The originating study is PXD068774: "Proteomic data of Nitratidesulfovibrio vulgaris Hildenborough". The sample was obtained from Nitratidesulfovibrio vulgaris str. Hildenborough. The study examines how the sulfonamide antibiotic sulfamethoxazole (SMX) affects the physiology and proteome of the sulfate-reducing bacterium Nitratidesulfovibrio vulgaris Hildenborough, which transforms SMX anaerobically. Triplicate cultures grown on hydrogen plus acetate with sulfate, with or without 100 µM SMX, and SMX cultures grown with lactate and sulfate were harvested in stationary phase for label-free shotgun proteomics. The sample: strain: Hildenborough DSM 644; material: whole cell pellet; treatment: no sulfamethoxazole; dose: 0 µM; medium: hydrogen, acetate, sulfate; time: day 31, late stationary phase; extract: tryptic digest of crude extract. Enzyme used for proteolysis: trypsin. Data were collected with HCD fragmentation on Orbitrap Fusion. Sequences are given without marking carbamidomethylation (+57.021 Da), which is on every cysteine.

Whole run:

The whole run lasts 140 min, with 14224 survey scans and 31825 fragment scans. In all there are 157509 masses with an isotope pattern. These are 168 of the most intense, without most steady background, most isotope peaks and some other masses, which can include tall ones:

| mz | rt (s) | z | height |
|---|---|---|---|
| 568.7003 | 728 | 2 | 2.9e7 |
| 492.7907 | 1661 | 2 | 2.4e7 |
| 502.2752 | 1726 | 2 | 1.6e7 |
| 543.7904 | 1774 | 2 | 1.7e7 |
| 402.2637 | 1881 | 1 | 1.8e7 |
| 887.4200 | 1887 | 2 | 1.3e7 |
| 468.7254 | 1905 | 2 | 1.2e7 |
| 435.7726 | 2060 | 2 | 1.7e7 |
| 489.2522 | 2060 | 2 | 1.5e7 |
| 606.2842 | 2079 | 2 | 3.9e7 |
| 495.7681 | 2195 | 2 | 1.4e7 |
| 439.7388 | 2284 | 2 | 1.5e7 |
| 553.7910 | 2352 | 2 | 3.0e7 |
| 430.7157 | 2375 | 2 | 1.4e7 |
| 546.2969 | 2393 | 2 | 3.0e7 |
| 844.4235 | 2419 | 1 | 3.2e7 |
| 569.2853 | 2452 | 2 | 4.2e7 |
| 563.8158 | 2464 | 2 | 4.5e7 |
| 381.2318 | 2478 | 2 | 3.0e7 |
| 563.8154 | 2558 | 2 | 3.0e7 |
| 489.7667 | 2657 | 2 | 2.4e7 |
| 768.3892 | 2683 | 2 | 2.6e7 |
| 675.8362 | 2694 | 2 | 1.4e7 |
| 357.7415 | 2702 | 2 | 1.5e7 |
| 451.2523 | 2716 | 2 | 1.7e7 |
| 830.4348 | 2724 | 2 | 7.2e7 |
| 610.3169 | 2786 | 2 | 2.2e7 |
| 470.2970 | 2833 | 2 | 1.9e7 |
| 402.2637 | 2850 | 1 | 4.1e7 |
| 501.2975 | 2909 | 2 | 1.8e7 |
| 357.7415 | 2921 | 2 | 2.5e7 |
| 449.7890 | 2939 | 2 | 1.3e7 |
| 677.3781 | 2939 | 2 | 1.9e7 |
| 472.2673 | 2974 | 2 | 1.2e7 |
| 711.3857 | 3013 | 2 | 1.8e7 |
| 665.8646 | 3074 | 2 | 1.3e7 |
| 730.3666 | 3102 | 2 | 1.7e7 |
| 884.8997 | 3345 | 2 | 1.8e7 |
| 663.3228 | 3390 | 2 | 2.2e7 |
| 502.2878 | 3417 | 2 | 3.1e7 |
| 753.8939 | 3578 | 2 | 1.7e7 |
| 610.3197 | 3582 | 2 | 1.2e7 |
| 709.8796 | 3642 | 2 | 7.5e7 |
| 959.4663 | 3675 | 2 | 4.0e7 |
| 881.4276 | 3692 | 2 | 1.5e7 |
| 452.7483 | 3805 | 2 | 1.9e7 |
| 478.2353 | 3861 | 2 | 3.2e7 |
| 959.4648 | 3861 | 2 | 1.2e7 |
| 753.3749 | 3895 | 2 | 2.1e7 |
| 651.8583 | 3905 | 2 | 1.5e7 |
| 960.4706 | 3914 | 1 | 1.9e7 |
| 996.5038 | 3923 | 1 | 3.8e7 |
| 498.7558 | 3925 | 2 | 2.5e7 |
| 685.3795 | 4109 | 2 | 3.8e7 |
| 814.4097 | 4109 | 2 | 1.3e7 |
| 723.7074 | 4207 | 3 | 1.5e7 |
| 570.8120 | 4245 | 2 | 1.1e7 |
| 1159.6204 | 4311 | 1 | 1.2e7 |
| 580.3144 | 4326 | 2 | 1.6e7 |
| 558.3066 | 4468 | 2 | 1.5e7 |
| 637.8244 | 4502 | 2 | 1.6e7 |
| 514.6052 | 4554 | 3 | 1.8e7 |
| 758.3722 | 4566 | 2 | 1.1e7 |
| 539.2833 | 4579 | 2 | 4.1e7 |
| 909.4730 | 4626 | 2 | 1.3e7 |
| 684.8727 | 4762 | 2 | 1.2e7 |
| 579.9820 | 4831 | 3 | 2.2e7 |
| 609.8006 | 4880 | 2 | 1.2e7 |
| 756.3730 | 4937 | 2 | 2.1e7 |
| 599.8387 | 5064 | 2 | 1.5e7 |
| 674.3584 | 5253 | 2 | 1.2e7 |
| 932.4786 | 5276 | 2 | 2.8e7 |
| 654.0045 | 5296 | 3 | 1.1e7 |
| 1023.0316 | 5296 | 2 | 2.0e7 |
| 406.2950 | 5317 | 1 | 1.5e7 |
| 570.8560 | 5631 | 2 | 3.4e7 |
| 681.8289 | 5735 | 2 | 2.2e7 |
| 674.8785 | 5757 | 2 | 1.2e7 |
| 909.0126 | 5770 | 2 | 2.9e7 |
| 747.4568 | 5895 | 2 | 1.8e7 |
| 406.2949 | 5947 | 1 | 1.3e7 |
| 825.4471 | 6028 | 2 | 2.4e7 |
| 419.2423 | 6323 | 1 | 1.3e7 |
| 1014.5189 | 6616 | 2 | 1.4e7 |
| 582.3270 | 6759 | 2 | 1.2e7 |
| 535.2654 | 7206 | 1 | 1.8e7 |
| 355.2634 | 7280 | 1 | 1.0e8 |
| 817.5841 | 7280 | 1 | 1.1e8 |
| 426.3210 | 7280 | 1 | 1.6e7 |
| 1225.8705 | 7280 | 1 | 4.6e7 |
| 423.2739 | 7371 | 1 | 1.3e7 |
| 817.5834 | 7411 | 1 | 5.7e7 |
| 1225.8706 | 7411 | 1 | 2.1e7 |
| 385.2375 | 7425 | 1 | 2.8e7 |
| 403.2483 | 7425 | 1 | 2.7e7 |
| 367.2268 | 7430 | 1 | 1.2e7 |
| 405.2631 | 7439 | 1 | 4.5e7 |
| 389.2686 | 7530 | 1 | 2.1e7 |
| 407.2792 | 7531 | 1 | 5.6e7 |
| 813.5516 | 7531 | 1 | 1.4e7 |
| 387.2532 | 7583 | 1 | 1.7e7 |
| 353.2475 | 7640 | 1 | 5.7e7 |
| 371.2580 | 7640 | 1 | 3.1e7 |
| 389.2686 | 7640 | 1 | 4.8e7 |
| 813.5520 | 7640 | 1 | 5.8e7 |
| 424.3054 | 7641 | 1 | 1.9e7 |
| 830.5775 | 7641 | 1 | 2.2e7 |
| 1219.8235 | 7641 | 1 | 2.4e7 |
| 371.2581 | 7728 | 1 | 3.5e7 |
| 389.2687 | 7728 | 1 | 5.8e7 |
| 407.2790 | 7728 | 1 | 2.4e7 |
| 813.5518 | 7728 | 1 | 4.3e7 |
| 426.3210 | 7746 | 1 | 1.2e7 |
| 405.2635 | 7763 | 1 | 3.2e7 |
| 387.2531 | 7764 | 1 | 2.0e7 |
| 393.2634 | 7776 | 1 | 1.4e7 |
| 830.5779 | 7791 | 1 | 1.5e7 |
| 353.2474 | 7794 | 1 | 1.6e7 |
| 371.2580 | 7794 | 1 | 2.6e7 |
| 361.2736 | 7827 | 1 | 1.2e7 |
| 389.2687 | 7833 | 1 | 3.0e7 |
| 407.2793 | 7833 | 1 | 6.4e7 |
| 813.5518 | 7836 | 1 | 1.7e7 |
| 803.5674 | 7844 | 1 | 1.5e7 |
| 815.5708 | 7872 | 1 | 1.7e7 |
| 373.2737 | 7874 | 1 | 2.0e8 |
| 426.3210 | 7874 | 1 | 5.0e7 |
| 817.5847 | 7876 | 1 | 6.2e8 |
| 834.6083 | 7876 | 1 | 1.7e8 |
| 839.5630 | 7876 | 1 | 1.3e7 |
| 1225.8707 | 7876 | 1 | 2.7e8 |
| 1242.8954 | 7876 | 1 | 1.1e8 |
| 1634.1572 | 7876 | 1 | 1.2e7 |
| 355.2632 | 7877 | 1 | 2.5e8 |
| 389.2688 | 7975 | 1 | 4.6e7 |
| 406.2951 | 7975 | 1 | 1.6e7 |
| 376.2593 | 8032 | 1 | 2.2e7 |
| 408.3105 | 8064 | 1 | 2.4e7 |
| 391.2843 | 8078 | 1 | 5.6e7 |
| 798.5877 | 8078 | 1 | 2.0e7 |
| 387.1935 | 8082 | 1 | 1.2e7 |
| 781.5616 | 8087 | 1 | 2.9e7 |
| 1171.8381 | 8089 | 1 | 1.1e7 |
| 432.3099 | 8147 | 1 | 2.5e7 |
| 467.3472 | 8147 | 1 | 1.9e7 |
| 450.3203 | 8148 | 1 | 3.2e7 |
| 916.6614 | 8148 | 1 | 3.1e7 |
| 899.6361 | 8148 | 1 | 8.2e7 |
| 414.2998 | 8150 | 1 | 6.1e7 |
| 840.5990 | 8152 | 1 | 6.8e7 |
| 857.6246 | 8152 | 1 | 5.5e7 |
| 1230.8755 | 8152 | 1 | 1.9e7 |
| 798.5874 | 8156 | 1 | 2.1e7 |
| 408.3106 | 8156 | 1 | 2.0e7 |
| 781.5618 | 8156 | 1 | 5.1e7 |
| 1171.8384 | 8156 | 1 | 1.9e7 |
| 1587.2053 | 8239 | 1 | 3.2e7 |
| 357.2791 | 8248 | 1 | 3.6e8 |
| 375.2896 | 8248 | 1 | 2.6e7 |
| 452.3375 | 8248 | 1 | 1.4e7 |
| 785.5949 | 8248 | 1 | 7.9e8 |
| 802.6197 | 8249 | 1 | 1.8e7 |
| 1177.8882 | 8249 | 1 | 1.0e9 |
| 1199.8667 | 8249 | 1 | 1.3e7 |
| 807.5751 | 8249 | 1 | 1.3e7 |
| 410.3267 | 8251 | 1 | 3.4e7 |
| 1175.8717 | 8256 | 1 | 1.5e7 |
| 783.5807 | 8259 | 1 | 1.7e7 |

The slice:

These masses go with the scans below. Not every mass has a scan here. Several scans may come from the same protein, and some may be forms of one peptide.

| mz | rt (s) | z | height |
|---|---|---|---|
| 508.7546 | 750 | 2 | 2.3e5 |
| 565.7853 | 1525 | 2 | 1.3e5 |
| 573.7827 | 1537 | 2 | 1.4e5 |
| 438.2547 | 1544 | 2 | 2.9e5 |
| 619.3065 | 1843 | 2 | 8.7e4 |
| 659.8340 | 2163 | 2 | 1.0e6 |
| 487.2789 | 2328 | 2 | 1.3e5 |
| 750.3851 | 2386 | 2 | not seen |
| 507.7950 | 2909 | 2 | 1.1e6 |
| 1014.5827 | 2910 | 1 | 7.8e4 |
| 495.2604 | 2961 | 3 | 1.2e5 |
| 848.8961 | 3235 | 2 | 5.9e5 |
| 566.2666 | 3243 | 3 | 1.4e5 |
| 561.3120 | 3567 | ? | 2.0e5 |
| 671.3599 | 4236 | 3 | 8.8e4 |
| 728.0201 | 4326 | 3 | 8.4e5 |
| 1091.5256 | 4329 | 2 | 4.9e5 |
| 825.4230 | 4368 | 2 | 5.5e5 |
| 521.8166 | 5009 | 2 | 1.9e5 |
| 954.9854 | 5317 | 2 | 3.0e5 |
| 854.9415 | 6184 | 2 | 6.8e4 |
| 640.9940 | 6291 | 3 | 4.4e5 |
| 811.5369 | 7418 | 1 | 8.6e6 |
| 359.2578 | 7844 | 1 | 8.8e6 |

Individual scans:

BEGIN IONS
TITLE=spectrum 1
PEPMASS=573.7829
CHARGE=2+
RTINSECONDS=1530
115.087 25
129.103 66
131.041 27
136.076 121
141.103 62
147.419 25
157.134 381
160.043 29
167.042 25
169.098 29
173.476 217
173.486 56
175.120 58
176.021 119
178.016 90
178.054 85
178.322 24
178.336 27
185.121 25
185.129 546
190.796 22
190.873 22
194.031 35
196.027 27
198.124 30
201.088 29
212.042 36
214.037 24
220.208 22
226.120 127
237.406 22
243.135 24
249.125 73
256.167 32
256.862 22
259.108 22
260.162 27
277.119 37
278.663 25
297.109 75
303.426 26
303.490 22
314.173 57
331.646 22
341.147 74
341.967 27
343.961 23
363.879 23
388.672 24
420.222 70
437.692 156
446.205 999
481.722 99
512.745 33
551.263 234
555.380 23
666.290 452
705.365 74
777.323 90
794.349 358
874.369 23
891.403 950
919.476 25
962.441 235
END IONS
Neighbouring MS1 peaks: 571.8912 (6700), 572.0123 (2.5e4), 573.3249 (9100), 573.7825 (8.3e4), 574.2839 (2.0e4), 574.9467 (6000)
Fragment annotation:
- 175.120: y1 +R
- 420.222: y4 +SGT
- 551.263: y5 +M
- 666.290: y6 +D
- 794.349: y7 +Q
- 891.403: y8 +P
- 446.205: y8^2
- 962.441: y9 +A
- 481.722: y9^2
- 185.129: b2 +AL
- 256.167: b3 +A
- 777.323: y7-NH3
- 388.672: y7-H2O^2
- 874.369: y8-NH3
- 437.692: y8-NH3^2
- 157.134: a2
- 141.103: int AP-CO
- 169.098: int AP
- 198.124: int PQ-CO
- 226.120: int PQ
- 341.147: int PQD
Peptide: ALAPQDMSGTR
Assignment confidence: 0.99
From: Coenzyme A biosynthesis bifunctional protein CoaBC (coaBC, Q725S1)

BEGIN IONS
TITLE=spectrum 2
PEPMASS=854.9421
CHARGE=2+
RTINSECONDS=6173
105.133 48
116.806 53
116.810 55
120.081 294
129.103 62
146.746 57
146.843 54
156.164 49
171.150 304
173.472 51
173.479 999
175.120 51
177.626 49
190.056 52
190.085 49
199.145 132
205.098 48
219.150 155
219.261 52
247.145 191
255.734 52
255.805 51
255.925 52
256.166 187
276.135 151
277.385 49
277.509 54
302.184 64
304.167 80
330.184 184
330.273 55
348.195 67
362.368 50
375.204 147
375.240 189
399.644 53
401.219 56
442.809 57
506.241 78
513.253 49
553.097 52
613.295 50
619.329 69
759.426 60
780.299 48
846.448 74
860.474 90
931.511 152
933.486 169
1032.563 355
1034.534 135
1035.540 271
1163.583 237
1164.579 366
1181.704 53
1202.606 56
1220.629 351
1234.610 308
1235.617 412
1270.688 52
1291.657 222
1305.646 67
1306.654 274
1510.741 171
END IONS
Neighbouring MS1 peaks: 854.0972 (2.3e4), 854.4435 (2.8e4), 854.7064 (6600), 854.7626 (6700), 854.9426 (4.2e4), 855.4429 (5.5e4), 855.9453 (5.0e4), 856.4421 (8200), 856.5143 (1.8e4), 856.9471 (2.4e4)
Fragment annotation:
- 175.120: y1 +R
- 506.241: y4 +EAM
- 619.329: y5 +I
- 846.448: y7 +NL
- 933.486: y8 +S
- 1034.534: y9 +T
- 1163.583: y10 +E
- 1234.610: y11 +A
- 1305.646: y12 +A
- 199.145: b2 +VV
- 256.166: b3 +G
- 171.150: a2
- 276.135: int GFA
- 304.167: int VGF
- 375.204: int VGFA
- 120.081: F immonium
- 1035.540: y9 iso1
- 1164.579: y10 iso1
- 1235.617: y11 iso1
- 1306.654: y12 iso1
Peptide: VVGFAAETSNLIEAMR selected as M+1
Assignment confidence: 0.99
From: Coenzyme A biosynthesis bifunctional protein CoaBC (coaBC, Q725S1)

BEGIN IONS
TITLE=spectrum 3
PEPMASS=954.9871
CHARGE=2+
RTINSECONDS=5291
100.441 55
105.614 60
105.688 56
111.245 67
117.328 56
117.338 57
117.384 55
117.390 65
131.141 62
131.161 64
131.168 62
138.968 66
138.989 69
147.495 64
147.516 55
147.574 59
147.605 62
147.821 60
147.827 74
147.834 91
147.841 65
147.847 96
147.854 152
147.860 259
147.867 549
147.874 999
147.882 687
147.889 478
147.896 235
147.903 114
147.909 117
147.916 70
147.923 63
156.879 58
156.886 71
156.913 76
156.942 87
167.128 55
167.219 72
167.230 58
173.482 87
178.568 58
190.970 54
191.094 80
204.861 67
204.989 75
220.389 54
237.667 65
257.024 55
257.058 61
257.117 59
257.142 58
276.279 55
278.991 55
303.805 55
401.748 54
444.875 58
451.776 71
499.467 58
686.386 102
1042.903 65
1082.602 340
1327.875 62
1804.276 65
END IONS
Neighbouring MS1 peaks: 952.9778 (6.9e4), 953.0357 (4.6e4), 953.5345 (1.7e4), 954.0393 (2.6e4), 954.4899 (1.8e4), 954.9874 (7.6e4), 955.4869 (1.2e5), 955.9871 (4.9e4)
Fragment annotation:
- 686.386: y6
- 1082.602: y9 +PWL
Peptide: VDAVCGPGAPWLPSDIVR
Assignment confidence: 0.60
From: Coenzyme A biosynthesis bifunctional protein CoaBC (coaBC, Q725S1), if the peptide is right

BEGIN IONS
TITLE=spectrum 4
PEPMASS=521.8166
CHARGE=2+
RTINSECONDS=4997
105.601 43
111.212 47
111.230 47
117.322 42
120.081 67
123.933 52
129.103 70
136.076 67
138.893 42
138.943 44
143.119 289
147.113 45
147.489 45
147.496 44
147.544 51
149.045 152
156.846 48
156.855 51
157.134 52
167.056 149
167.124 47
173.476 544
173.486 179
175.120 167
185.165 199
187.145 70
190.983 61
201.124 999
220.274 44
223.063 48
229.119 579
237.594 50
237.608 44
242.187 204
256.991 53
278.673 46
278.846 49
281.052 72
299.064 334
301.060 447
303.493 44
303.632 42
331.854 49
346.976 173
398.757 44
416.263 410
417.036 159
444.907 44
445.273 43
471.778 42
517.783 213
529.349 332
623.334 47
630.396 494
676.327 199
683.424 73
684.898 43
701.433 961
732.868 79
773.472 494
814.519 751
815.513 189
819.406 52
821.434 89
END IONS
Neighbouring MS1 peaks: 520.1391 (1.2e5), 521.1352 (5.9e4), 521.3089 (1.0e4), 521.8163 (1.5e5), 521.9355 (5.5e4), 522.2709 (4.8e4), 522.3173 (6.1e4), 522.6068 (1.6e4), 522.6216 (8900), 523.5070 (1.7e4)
Fragment annotation:
- 175.120: y1 +R
- 416.263: y4 +GAL
- 529.349: y5 +L
- 630.396: y6 +T
- 701.433: y7 +A
- 814.519: y8 +I
- 229.119: b2 +DI
- 683.424: y7-H2O
- 398.757: y8-H2O^2
- 201.124: a2
Peptide: DIIATLGALR
Assignment confidence: 0.99
From: Coenzyme A biosynthesis bifunctional protein CoaBC (coaBC, Q725S1)

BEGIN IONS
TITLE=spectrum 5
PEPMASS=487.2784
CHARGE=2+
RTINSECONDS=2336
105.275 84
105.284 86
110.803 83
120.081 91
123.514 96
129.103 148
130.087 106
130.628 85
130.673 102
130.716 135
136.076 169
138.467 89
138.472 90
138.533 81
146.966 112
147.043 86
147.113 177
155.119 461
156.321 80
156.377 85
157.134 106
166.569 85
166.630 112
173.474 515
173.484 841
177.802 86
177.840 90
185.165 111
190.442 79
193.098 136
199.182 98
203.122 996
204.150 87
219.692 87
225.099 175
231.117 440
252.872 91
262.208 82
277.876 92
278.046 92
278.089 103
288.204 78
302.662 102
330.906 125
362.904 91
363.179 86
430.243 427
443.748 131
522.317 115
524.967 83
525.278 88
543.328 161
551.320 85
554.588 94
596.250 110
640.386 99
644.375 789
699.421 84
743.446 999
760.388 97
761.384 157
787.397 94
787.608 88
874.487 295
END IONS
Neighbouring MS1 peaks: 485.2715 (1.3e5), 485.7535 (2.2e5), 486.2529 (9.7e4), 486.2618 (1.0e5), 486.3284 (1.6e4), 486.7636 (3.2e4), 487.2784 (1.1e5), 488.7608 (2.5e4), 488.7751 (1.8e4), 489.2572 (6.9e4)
Fragment annotation:
- 430.243: y4
- 543.328: y5 +L
- 644.375: y6 +T
- 743.446: y7 +V
- 874.487: y8 +M
- 231.117: b2 +VM
- 203.122: a2
Peptide: VMVTLGPTR
Assignment confidence: 0.99
From: Coenzyme A biosynthesis bifunctional protein CoaBC (coaBC, Q725S1)

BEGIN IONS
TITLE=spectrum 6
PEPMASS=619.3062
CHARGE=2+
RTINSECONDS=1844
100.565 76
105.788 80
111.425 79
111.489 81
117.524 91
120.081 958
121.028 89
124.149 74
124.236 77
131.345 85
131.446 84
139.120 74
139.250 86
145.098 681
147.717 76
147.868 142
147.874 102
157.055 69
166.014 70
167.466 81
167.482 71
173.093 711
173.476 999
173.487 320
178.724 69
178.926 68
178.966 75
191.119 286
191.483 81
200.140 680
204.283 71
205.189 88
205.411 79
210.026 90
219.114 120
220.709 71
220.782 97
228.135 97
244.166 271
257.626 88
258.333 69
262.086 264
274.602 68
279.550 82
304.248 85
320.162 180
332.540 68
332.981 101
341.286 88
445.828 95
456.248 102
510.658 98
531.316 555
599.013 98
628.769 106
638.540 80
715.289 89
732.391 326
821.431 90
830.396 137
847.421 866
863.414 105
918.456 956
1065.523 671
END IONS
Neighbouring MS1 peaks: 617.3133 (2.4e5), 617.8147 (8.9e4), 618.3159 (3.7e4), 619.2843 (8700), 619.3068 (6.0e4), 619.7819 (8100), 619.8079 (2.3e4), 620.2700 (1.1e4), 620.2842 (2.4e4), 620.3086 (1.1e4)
Fragment annotation:
- 531.316: y5
- 732.391: y7 +NS
- 847.421: y8 +D
- 918.456: y9 +A
- 1065.523: y10 +F
- 173.093: b2 +TA
- 320.162: b3 +F
- 830.396: y8-NH3
- 145.098: a2
- 191.119: int AF-CO
- 219.114: int AF
- 120.081: F immonium
Peptide: TAFADNSPSSLK
Assignment confidence: 0.85
From: Ancillary SecYEG translocon subunit/Cell division coordinator CpoB TPR domain-containing protein (DVU_1952, Q72AP0)

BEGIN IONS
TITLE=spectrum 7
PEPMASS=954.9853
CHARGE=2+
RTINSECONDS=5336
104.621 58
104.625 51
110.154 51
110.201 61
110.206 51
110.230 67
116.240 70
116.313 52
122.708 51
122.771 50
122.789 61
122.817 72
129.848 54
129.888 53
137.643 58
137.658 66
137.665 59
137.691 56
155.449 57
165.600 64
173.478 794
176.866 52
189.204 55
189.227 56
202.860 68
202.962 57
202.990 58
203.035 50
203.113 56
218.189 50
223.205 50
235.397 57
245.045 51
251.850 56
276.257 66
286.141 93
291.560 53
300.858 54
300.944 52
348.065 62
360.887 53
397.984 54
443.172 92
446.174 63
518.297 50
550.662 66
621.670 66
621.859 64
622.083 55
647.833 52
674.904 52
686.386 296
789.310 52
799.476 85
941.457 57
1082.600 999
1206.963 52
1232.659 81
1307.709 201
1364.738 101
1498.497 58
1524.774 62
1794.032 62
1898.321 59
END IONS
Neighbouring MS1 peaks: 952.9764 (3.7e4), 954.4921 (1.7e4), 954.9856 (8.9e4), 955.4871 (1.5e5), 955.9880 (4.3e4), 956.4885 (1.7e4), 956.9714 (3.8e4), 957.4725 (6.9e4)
Fragment annotation:
- 686.386: y6
- 799.476: y7 +L
- 1082.600: y9 +PW
- 1307.709: y12 +PGA
- 1364.738: y13 +G
- 1524.774: y14 +C
- 286.141: b3 +VDA
- 446.174: int DAVC
Peptide: VDAVCGPGAPWLPSDIVR
Assignment confidence: 0.90
From: Coenzyme A biosynthesis bifunctional protein CoaBC (coaBC, Q725S1)

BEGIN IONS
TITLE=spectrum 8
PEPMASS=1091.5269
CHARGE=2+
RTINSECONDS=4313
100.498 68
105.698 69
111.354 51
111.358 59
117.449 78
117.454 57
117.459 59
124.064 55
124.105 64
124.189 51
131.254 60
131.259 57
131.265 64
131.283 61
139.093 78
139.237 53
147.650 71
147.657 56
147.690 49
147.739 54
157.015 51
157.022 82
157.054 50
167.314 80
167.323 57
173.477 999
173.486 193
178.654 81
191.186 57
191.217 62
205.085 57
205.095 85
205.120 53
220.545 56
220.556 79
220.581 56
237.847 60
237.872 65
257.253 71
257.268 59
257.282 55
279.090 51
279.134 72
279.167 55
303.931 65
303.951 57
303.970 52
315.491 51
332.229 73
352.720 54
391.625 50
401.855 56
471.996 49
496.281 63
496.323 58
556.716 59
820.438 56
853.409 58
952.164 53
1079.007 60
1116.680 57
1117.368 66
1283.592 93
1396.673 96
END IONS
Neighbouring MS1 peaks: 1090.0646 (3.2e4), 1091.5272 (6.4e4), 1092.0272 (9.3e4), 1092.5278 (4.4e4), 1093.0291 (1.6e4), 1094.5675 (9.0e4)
Fragment annotation:
- 853.409: y7
- 1283.592: y12
- 1396.673: y13 +L
Peptide: ALAACEAVLASGNTAESDYLR
Assignment confidence: 0.60
From: Ancillary SecYEG translocon subunit/Cell division coordinator CpoB TPR domain-containing protein (DVU_1952, Q72AP0), if the peptide is right

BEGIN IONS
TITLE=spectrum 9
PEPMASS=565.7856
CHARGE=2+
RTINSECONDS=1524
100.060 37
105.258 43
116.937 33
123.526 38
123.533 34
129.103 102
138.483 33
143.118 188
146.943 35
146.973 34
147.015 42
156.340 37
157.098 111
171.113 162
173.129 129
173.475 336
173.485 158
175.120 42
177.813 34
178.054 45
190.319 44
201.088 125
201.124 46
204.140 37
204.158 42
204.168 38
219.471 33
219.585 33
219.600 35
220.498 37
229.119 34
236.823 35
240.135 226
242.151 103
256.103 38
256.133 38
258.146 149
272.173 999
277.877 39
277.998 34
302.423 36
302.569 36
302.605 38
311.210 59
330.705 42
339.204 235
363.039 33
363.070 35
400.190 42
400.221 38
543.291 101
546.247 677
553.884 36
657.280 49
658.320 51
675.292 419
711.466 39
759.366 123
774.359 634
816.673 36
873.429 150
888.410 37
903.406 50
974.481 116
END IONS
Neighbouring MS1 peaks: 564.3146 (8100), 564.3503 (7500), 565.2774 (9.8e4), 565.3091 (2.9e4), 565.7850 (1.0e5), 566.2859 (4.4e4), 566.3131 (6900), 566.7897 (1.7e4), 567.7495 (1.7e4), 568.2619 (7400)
Fragment annotation:
- 175.120: y1 +R
- 546.247: y5
- 675.292: y6 +E
- 774.359: y7 +V
- 873.429: y8 +V
- 974.481: y9 +T
- 157.098: b2 +GV
- 258.146: b3 +T
- 657.280: y6-H2O
- 240.135: b3-H2O
- 339.204: b4-H2O
- 129.103: a2
- 173.129: int VT-CO
- 201.124: int VT
- 229.119: int VE
Peptide: GVTVVEPGCGR
Assignment confidence: 0.99
From: Coenzyme A biosynthesis bifunctional protein CoaBC (coaBC, Q725S1)

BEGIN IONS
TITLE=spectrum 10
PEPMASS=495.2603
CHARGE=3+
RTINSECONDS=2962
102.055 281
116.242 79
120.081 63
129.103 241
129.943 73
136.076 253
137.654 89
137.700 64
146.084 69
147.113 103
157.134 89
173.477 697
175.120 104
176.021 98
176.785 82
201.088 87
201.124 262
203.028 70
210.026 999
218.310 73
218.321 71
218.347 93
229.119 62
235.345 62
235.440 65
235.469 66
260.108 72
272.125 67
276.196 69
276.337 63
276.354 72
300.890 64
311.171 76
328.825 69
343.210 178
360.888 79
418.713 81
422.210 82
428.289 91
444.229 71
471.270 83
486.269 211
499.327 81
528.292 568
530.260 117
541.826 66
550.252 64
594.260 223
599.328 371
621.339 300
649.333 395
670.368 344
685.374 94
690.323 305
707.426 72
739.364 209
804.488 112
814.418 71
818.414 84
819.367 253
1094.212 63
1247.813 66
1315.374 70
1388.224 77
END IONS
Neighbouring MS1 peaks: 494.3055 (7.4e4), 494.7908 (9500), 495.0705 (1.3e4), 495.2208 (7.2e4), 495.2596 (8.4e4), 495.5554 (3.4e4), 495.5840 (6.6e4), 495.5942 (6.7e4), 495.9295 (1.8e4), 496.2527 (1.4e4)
Fragment annotation:
- 175.120: y1 +R
- 343.210: y3 +PA
- 471.270: y4 +Q
- 528.292: y5 +G
- 599.328: y6 +A
- 670.368: y7 +A
- 260.108: b2 +MQ
- 444.229: b4 +LA
- 685.374: b7 +VAA
- 814.418: b8 +E
- 102.055: E immonium
Peptide: MQLAVAAEAAGQPAR
Assignment confidence: 0.99
From: Ancillary SecYEG translocon subunit/Cell division coordinator CpoB TPR domain-containing protein (DVU_1952, Q72AP0)
Likely also present: DGVRFDEAGDM(ox)AGK (3+), giving y1 147.113, b3 272.125, y4 422.210, y6 594.260, b6 690.323, b7 819.367

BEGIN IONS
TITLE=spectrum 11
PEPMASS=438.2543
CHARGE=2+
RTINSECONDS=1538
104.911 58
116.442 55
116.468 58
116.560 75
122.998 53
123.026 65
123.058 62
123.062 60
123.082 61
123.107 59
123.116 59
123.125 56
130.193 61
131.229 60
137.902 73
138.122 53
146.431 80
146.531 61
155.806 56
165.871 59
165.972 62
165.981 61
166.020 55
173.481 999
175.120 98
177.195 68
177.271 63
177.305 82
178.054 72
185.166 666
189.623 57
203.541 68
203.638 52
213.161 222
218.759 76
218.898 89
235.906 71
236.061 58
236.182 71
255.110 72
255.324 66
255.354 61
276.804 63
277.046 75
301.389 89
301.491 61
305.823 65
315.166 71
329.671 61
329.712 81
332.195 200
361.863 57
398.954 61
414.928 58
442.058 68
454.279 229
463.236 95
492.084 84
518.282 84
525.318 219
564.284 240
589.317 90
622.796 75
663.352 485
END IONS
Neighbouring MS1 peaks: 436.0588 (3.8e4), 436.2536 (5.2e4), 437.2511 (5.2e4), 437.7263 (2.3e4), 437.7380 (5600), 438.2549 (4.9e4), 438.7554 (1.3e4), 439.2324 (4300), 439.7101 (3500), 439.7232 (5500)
Fragment annotation:
- 332.195: y3 +QGK
- 463.236: y4 +M
- 564.284: y5 +T
- 663.352: y6 +V
- 213.161: b2 +IV
- 315.166: y3-NH3
- 185.166: a2
Peptide: IVVTMQGK
Assignment confidence: 0.95
From: Ancillary SecYEG translocon subunit/Cell division coordinator CpoB TPR domain-containing protein (DVU_1952, Q72AP0)

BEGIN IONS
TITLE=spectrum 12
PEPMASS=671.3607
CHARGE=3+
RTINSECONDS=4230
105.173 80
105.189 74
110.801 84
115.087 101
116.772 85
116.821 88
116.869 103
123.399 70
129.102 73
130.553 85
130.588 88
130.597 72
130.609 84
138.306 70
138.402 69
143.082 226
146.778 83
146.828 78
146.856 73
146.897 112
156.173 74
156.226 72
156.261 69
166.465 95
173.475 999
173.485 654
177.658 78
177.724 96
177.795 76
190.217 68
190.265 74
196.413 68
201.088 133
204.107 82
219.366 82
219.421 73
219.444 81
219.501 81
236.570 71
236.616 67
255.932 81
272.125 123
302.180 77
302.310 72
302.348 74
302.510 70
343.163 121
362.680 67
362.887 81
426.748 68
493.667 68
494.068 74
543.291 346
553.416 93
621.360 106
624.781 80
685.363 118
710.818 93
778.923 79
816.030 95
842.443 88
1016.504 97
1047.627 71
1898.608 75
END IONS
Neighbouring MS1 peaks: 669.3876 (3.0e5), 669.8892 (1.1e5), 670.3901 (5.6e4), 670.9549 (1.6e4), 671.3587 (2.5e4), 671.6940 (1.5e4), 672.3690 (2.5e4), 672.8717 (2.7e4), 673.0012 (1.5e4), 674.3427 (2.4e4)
Fragment annotation:
- 543.291: y5
- 685.363: y7 +AA
- 1016.504: y10 +TET
- 778.923: y15^2
- 143.082: b2 +AA
- 272.125: b3 +E
- 343.163: b4 +A
- 115.087: a2
Peptide: AAEALAVLEKTETAAPEAAR
Assignment confidence: 0.90
From: Ancillary SecYEG translocon subunit/Cell division coordinator CpoB TPR domain-containing protein (DVU_1952, Q72AP0)

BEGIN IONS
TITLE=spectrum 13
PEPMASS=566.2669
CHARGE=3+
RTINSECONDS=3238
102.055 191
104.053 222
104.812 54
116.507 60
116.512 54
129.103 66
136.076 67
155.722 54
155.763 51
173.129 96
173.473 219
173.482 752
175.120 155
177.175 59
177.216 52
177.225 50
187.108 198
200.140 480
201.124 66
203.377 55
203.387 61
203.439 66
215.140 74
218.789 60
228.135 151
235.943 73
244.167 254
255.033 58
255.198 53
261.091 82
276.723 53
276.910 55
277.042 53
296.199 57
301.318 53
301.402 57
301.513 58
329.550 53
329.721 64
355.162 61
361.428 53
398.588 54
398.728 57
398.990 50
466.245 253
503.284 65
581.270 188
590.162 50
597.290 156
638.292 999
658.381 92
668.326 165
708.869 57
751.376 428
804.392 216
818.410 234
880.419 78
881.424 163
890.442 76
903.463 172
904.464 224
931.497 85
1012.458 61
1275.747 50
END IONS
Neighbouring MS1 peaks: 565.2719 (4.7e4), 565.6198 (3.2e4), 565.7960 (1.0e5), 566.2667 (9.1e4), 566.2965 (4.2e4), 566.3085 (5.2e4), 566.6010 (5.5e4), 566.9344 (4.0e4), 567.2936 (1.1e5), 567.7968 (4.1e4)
Fragment annotation:
- 175.120: y1 +R
- 466.245: y3 +YQ
- 581.270: y4 +D
- 638.292: y5 +G
- 751.376: y6 +L
- 880.419: y7 +E
- 597.290: b6-H2O
- 668.326: b7-H2O
- 215.140: a2
- 102.055: E immonium
- 104.053: M immonium
- 136.076: Y immonium
Peptide: LEEAATAMELGDYQR
Assignment confidence: 0.90
From: Ancillary SecYEG translocon subunit/Cell division coordinator CpoB TPR domain-containing protein (DVU_1952, Q72AP0)

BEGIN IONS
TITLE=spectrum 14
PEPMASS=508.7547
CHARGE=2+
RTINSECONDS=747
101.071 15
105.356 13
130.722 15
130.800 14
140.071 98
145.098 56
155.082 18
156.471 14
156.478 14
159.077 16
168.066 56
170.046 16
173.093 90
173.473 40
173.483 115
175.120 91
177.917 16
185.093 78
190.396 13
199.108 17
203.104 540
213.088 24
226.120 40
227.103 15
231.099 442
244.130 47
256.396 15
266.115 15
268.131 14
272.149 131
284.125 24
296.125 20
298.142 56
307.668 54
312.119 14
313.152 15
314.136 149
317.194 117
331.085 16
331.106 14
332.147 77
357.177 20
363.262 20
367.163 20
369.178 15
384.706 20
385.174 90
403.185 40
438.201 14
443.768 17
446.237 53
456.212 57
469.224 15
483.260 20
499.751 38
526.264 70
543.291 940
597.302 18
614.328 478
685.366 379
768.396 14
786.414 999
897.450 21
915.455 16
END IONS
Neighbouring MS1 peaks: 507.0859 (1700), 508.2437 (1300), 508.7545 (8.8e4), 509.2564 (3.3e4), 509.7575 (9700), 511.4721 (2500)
Fragment annotation:
- 175.120: y1 +R
- 317.194: y3 +AA
- 446.237: y4 +E
- 543.291: y5 +P
- 272.149: y5^2
- 614.328: y6 +A
- 307.668: y6^2
- 685.366: y7 +A
- 786.414: y8 +T
- 915.455: y9 +E
- 231.099: b2 +TE
- 332.147: b3 +T
- 403.185: b4 +A
- 526.264: y5-NH3
- 597.302: y6-NH3
- 768.396: y8-H2O
- 384.706: y8-H2O^2
- 897.450: y9-H2O
- 213.088: b2-H2O
- 314.136: b3-H2O
- 385.174: b4-H2O
- 456.212: b5-H2O
- 203.104: a2
- 499.751: precursor-H2O^2
- 145.098: int TA-CO
- 155.082: int TA-H2O
- 173.093: int TA
- 199.108: int PE-CO
- 226.120: int TAA-H2O
- 227.103: int PE
- 244.130: int TAA
- 298.142: int APE
- 369.178: int AAPE
Peptide: TETAAPEAAR
Assignment confidence: 0.99
From: Ancillary SecYEG translocon subunit/Cell division coordinator CpoB TPR domain-containing protein (DVU_1952, Q72AP0)

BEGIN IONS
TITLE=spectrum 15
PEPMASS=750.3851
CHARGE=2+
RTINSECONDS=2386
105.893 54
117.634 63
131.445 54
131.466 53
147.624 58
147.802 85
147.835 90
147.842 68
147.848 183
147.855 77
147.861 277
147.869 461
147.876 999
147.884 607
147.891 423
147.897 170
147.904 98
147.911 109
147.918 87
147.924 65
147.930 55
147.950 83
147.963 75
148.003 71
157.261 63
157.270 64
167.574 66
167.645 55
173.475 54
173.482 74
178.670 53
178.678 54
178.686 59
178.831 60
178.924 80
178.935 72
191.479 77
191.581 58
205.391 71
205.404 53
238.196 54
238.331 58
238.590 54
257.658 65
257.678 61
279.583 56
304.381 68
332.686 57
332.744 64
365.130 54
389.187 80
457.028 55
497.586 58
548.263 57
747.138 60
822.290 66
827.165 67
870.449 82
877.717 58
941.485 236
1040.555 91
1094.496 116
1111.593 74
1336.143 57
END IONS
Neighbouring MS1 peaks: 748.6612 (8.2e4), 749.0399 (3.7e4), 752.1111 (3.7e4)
Fragment annotation:
- 870.449: y9
- 941.485: y10 +A
- 1040.555: y11 +V
- 1111.593: y12 +A
- 389.187: b3 +M(ox)QL
Peptide: M(ox)QLAVAAEAAGQPAR
Assignment confidence: 0.90
From: Ancillary SecYEG translocon subunit/Cell division coordinator CpoB TPR domain-containing protein (DVU_1952, Q72AP0)

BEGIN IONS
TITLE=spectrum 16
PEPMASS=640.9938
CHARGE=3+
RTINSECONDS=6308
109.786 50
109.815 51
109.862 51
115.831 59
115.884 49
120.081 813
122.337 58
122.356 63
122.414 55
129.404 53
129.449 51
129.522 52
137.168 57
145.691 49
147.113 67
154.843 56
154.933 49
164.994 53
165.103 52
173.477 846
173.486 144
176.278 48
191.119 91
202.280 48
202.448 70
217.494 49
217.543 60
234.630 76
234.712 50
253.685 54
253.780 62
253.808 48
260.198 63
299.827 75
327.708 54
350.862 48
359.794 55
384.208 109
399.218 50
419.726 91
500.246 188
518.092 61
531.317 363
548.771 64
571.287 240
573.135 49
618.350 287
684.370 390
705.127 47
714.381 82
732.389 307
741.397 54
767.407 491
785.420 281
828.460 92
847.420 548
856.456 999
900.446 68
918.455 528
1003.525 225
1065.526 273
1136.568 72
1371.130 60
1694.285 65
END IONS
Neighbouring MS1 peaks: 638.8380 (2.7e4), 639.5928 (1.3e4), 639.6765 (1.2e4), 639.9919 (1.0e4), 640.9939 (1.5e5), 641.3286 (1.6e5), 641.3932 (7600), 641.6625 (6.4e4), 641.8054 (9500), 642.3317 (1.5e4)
Against scan 6, the neutral mass is about 683.36 Da heavier. The peaks in common include scan 6's y5, y7, y8, y9 and y10. Moved by the same mass: that scan's b2 to 856.456 (b8 here), b3 to 1003.525 (b9 here).
Fragment annotation:
- 147.113: y1 +K
- 260.198: y2 +L
- 531.317: y5 +PSS
- 618.350: y6 +S
- 732.389: y7 +N
- 847.420: y8 +D
- 918.455: y9 +A
- 1065.526: y10 +F
- 1136.568: y11 +A
- 500.246: b4
- 571.287: b5 +A
- 684.370: b6 +L
- 785.420: b7 +T
- 856.456: b8 +A
- 1003.525: b9 +F
- 714.381: y7-H2O
- 900.446: y9-H2O
- 767.407: b7-H2O
- 384.208: b7-H2O^2
- 419.726: b8-H2O^2
- 828.460: a8
- 120.081: F immonium
Peptide: DRLDALTAFADNSPSSLK
Assignment confidence: 0.99
From: Ancillary SecYEG translocon subunit/Cell division coordinator CpoB TPR domain-containing protein (DVU_1952, Q72AP0)

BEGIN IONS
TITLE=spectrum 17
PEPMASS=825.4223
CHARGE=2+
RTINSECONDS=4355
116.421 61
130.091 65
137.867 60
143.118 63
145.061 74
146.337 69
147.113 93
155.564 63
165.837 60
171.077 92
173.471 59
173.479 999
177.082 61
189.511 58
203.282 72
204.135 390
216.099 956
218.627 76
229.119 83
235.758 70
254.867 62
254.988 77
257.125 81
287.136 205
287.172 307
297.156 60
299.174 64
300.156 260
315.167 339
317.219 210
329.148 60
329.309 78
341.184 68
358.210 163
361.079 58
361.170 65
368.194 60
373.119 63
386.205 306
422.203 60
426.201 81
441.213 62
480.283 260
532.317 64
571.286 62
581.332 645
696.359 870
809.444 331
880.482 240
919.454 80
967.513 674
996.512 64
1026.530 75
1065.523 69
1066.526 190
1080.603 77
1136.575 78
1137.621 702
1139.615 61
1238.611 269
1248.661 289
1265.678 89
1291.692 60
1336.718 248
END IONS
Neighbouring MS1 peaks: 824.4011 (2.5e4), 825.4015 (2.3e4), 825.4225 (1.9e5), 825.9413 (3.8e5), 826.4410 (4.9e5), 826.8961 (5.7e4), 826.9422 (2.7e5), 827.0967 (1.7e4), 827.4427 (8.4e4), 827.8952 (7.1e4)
Relative to scan 16, the neutral mass is about 271.13 Da lighter. The peaks in common include that scan's y1 and y10. Moved by the same mass: scan 16's b4 to 229.119 (b2 here), b5 to 300.156 (b3 here).
Fragment annotation:
- 147.113: y1 +K
- 1065.523: y10
- 229.119: b2 +LD
- 300.156: b3 +A
Peptide: LDALTAFADNSPSSLK
Assignment confidence: 0.55
From: Ancillary SecYEG translocon subunit/Cell division coordinator CpoB TPR domain-containing protein (DVU_1952, Q72AP0), if the peptide is right

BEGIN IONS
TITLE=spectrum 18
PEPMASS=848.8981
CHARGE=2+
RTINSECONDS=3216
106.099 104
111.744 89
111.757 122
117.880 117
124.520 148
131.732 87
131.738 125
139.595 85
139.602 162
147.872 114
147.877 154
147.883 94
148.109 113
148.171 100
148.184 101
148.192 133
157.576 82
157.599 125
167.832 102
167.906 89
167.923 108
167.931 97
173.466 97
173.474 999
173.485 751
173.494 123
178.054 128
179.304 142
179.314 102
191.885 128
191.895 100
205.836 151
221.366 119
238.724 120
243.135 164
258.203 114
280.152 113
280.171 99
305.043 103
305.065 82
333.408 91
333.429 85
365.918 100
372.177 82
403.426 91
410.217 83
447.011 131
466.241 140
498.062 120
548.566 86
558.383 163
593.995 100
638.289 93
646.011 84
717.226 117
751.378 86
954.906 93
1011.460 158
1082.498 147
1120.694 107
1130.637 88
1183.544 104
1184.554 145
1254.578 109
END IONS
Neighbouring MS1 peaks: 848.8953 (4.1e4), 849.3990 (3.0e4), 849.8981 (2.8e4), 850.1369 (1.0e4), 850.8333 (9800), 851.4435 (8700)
Same neutral mass as scan 13, in a different charge state and at about the same time. Shared peaks include scan 13's y3, y5 and y6.
Fragment annotation:
- 466.241: y3 +YQR
- 638.289: y5 +GD
- 751.378: y6 +L
- 1011.460: y8 +ME
- 1082.498: y9 +A
- 1183.544: y10 +T
- 1254.578: y11 +A
- 243.135: b2 +LE
- 372.177: b3 +E
- 1184.554: y10 iso1
Peptide: LEEAATAMELGDYQR
Assignment confidence: 0.90
From: Ancillary SecYEG translocon subunit/Cell division coordinator CpoB TPR domain-containing protein (DVU_1952, Q72AP0)

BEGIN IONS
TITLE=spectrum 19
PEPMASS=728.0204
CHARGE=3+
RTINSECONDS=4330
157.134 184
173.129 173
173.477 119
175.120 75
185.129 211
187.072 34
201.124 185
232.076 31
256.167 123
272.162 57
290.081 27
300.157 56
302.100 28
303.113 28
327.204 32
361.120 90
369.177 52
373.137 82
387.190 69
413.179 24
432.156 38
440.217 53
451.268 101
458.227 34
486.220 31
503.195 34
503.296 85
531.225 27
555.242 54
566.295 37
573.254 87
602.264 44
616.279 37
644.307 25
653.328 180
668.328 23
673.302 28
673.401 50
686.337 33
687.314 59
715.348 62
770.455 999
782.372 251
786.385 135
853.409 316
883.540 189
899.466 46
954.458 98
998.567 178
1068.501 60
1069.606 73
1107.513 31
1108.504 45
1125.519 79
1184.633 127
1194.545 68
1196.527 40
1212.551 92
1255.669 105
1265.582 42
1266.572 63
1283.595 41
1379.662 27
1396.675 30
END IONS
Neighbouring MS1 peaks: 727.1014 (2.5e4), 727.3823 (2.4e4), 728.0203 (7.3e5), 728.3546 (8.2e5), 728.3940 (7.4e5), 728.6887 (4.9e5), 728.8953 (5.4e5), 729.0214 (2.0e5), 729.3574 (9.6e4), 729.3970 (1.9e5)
Fragment annotation:
- 175.120: y1 +R
- 451.268: y3 +YL
- 566.295: y4 +D
- 653.328: y5 +S
- 782.372: y6 +E
- 853.409: y7 +A
- 954.458: y8 +T
- 1068.501: y9 +N
- 1125.519: y10 +G
- 1212.551: y11 +S
- 1283.595: y12 +A
- 1396.675: y13 +L
- 185.129: b2 +AL
- 256.167: b3 +A
- 327.204: b4 +A
- 616.279: b6 +CE
- 687.314: b7 +A
- 786.385: b8 +V
- 899.466: b9 +L
- 1107.513: y10-H2O
- 1108.504: y10-NH3
- 1194.545: y11-H2O
- 1265.582: y12-H2O
- 1266.572: y12-NH3
- 1379.662: y13-NH3
- 157.134: a2
- 232.076: int AC
- 290.081: int CE
- 300.157: int EAV
- 303.113: int AAC
- 361.120: int ACE
- 432.156: int AACE
Peptide: ALAACEAVLASGNTAESDYLR
Assignment confidence: 0.99
From: Ancillary SecYEG translocon subunit/Cell division coordinator CpoB TPR domain-containing protein (DVU_1952, Q72AP0)
Likely also present: SLADADLPGLSIQR (2+), giving b2 201.124, b3 272.162, b4 387.190, b5 458.227, y4 503.296, b6 573.254, y6 673.401, b7 686.337, y7 770.455, y8 883.540, y9 998.567, y10 1069.606, y11 1184.633, y12 1255.669

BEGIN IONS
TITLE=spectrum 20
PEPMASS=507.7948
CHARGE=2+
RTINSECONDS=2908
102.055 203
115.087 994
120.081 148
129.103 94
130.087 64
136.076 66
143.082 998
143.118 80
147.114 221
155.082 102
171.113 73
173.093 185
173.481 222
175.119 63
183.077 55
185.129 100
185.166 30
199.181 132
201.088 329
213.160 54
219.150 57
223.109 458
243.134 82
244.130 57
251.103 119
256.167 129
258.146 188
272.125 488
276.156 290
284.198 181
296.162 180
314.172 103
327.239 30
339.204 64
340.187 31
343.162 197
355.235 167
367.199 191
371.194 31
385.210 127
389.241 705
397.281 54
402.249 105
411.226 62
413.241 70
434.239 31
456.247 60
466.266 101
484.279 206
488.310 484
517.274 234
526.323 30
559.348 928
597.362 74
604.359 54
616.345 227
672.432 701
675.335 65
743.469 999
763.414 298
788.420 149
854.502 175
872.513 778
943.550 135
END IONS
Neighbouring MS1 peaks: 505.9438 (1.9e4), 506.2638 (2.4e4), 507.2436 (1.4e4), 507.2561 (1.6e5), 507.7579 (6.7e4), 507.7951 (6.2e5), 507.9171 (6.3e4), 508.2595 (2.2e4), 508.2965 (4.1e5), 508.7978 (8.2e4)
Compared with scan 12, this peptide measures about 997.49 Da lighter. The peaks in common include scan 12's b2, b3 and b4.
Fragment annotation:
- 147.114: y1 +K
- 276.156: y2 +E
- 389.241: y3 +L
- 488.310: y4 +V
- 559.348: y5 +A
- 672.432: y6 +L
- 743.469: y7 +A
- 872.513: y8 +E
- 943.550: y9 +A
- 143.082: b2 +AA
- 272.125: b3 +E
- 343.162: b4 +A
- 456.247: b5 +L
- 129.103: y1-H2O
- 130.087: y1-NH3
- 258.146: y2-H2O
- 854.502: y8-H2O
- 115.087: a2
- 244.130: a3
- 143.118: int AV-CO
- 171.113: int AV
- 173.093: int AE-CO
- 183.077: int AE-H2O
- 185.129: int AL
- 185.166: int VL-CO
- 201.088: int AE
- 213.160: int VL
- 243.134: int LE
- 256.167: int ALA
- 284.198: int LAV
- 296.162: int EAL-H2O
- 314.172: int EAL
- 355.235: int ALAV
- 385.210: int AEAL
- 397.281: int LAVL
- 413.241: int AVLE
- 102.055: E immonium
Peptide: AAEALAVLEK
Assignment confidence: 0.99
From: Ancillary SecYEG translocon subunit/Cell division coordinator CpoB TPR domain-containing protein (DVU_1952, Q72AP0)

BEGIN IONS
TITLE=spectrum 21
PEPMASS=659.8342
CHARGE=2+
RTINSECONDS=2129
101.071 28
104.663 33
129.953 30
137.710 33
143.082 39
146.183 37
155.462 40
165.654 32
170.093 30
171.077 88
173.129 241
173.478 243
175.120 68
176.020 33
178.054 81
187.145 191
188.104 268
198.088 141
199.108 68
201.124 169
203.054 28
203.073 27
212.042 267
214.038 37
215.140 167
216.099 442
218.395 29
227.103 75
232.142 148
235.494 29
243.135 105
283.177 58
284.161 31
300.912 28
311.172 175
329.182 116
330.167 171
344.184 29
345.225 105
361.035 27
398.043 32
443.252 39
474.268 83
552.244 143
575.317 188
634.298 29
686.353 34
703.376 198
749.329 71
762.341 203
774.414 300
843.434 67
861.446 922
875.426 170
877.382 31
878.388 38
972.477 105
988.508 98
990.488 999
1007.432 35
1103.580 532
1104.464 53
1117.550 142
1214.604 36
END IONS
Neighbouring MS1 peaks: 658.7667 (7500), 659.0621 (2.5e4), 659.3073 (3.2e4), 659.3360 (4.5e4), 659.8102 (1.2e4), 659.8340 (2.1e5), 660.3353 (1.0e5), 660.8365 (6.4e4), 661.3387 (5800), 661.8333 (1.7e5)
Fragment annotation:
- 175.120: y1 +R
- 232.142: y2 +G
- 345.225: y3 +L
- 474.268: y4 +E
- 575.317: y5 +T
- 703.376: y6 +Q
- 774.414: y7 +A
- 861.446: y8 +S
- 990.488: y9 +E
- 1103.580: y10 +L
- 216.099: b2 +NT
- 329.182: b3 +L
- 686.353: y6-NH3
- 843.434: y8-H2O
- 972.477: y9-H2O
- 198.088: b2-H2O
- 311.172: b3-H2O
- 188.104: a2
- 187.145: int TL-CO
- 215.140: int TL
- 243.135: int LE
- 330.167: int LES
- 344.184: int TLE
- 101.071: Q immonium
Peptide: NTLESAQTELGR
Assignment confidence: 0.99
From: Ancillary SecYEG translocon subunit/Cell division coordinator CpoB TPR domain-containing protein (DVU_1952, Q72AP0)

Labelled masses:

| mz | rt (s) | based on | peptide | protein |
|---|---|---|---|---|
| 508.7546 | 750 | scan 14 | TETAAPEAAR | Ancillary SecYEG translocon subunit/Cell division coordinator CpoB TPR domain-containing protein (Q72AP0) |
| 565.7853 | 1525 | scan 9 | GVTVVEPGCGR | coaBC |
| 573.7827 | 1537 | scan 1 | ALAPQDMSGTR | coaBC |
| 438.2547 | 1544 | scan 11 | IVVTMQGK | Ancillary SecYEG translocon subunit/Cell division coordinator CpoB TPR domain-containing protein (Q72AP0) |
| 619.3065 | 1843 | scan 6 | TAFADNSPSSLK | Ancillary SecYEG translocon subunit/Cell division coordinator CpoB TPR domain-containing protein (Q72AP0) |
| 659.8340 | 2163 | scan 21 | NTLESAQTELGR | Ancillary SecYEG translocon subunit/Cell division coordinator CpoB TPR domain-containing protein (Q72AP0) |
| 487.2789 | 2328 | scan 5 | VMVTLGPTR | coaBC |
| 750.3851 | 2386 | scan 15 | M(ox)QLAVAAEAAGQPAR | Ancillary SecYEG translocon subunit/Cell division coordinator CpoB TPR domain-containing protein (Q72AP0) |
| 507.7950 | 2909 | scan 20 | AAEALAVLEK | Ancillary SecYEG translocon subunit/Cell division coordinator CpoB TPR domain-containing protein (Q72AP0) |
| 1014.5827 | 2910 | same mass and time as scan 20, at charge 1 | AAEALAVLEK | Ancillary SecYEG translocon subunit/Cell division coordinator CpoB TPR domain-containing protein (Q72AP0) |
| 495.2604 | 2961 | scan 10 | MQLAVAAEAAGQPAR | Ancillary SecYEG translocon subunit/Cell division coordinator CpoB TPR domain-containing protein (Q72AP0) |
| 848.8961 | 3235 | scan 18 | LEEAATAMELGDYQR | Ancillary SecYEG translocon subunit/Cell division coordinator CpoB TPR domain-containing protein (Q72AP0) |
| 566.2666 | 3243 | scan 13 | LEEAATAMELGDYQR | Ancillary SecYEG translocon subunit/Cell division coordinator CpoB TPR domain-containing protein (Q72AP0) |
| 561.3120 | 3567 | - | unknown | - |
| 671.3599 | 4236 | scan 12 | AAEALAVLEKTETAAPEAAR | Ancillary SecYEG translocon subunit/Cell division coordinator CpoB TPR domain-containing protein (Q72AP0) |
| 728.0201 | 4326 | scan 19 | ALAACEAVLASGNTAESDYLR | Ancillary SecYEG translocon subunit/Cell division coordinator CpoB TPR domain-containing protein (Q72AP0) |
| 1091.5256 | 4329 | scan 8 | ALAACEAVLASGNTAESDYLR (uncertain) | Ancillary SecYEG translocon subunit/Cell division coordinator CpoB TPR domain-containing protein (Q72AP0), if the peptide is right |
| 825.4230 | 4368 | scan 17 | LDALTAFADNSPSSLK (uncertain) | Ancillary SecYEG translocon subunit/Cell division coordinator CpoB TPR domain-containing protein (Q72AP0), if the peptide is right |
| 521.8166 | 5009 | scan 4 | DIIATLGALR | coaBC |
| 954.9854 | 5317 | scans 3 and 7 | VDAVCGPGAPWLPSDIVR | coaBC |
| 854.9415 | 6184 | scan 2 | VVGFAAETSNLIEAMR selected as M+1 | coaBC |
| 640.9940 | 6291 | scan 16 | DRLDALTAFADNSPSSLK | Ancillary SecYEG translocon subunit/Cell division coordinator CpoB TPR domain-containing protein (Q72AP0) |
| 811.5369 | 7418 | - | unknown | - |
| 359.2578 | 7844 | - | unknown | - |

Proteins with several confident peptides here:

- Scans 1, 2, 4, 5, 7 and 9: 6 peptides of Coenzyme A biosynthesis bifunctional protein CoaBC (coaBC, Q725S1). These scans cover residues 151-161, 185-204, 236-253, 313-322 and 328-343 of its 404 residues. Scan 3 may belong here too.
- Scans 6, 10, 11, 12, 13, 14, 15, 16, 18, 19, 20 and 21: 10 peptides of Ancillary SecYEG translocon subunit/Cell division coordinator CpoB TPR domain-containing protein (DVU_1952, Q72AP0). These scans cover residues 69-106, 111-125, 158-177 and 182-217 of its 231 residues. Scans 8 and 17 may belong here too.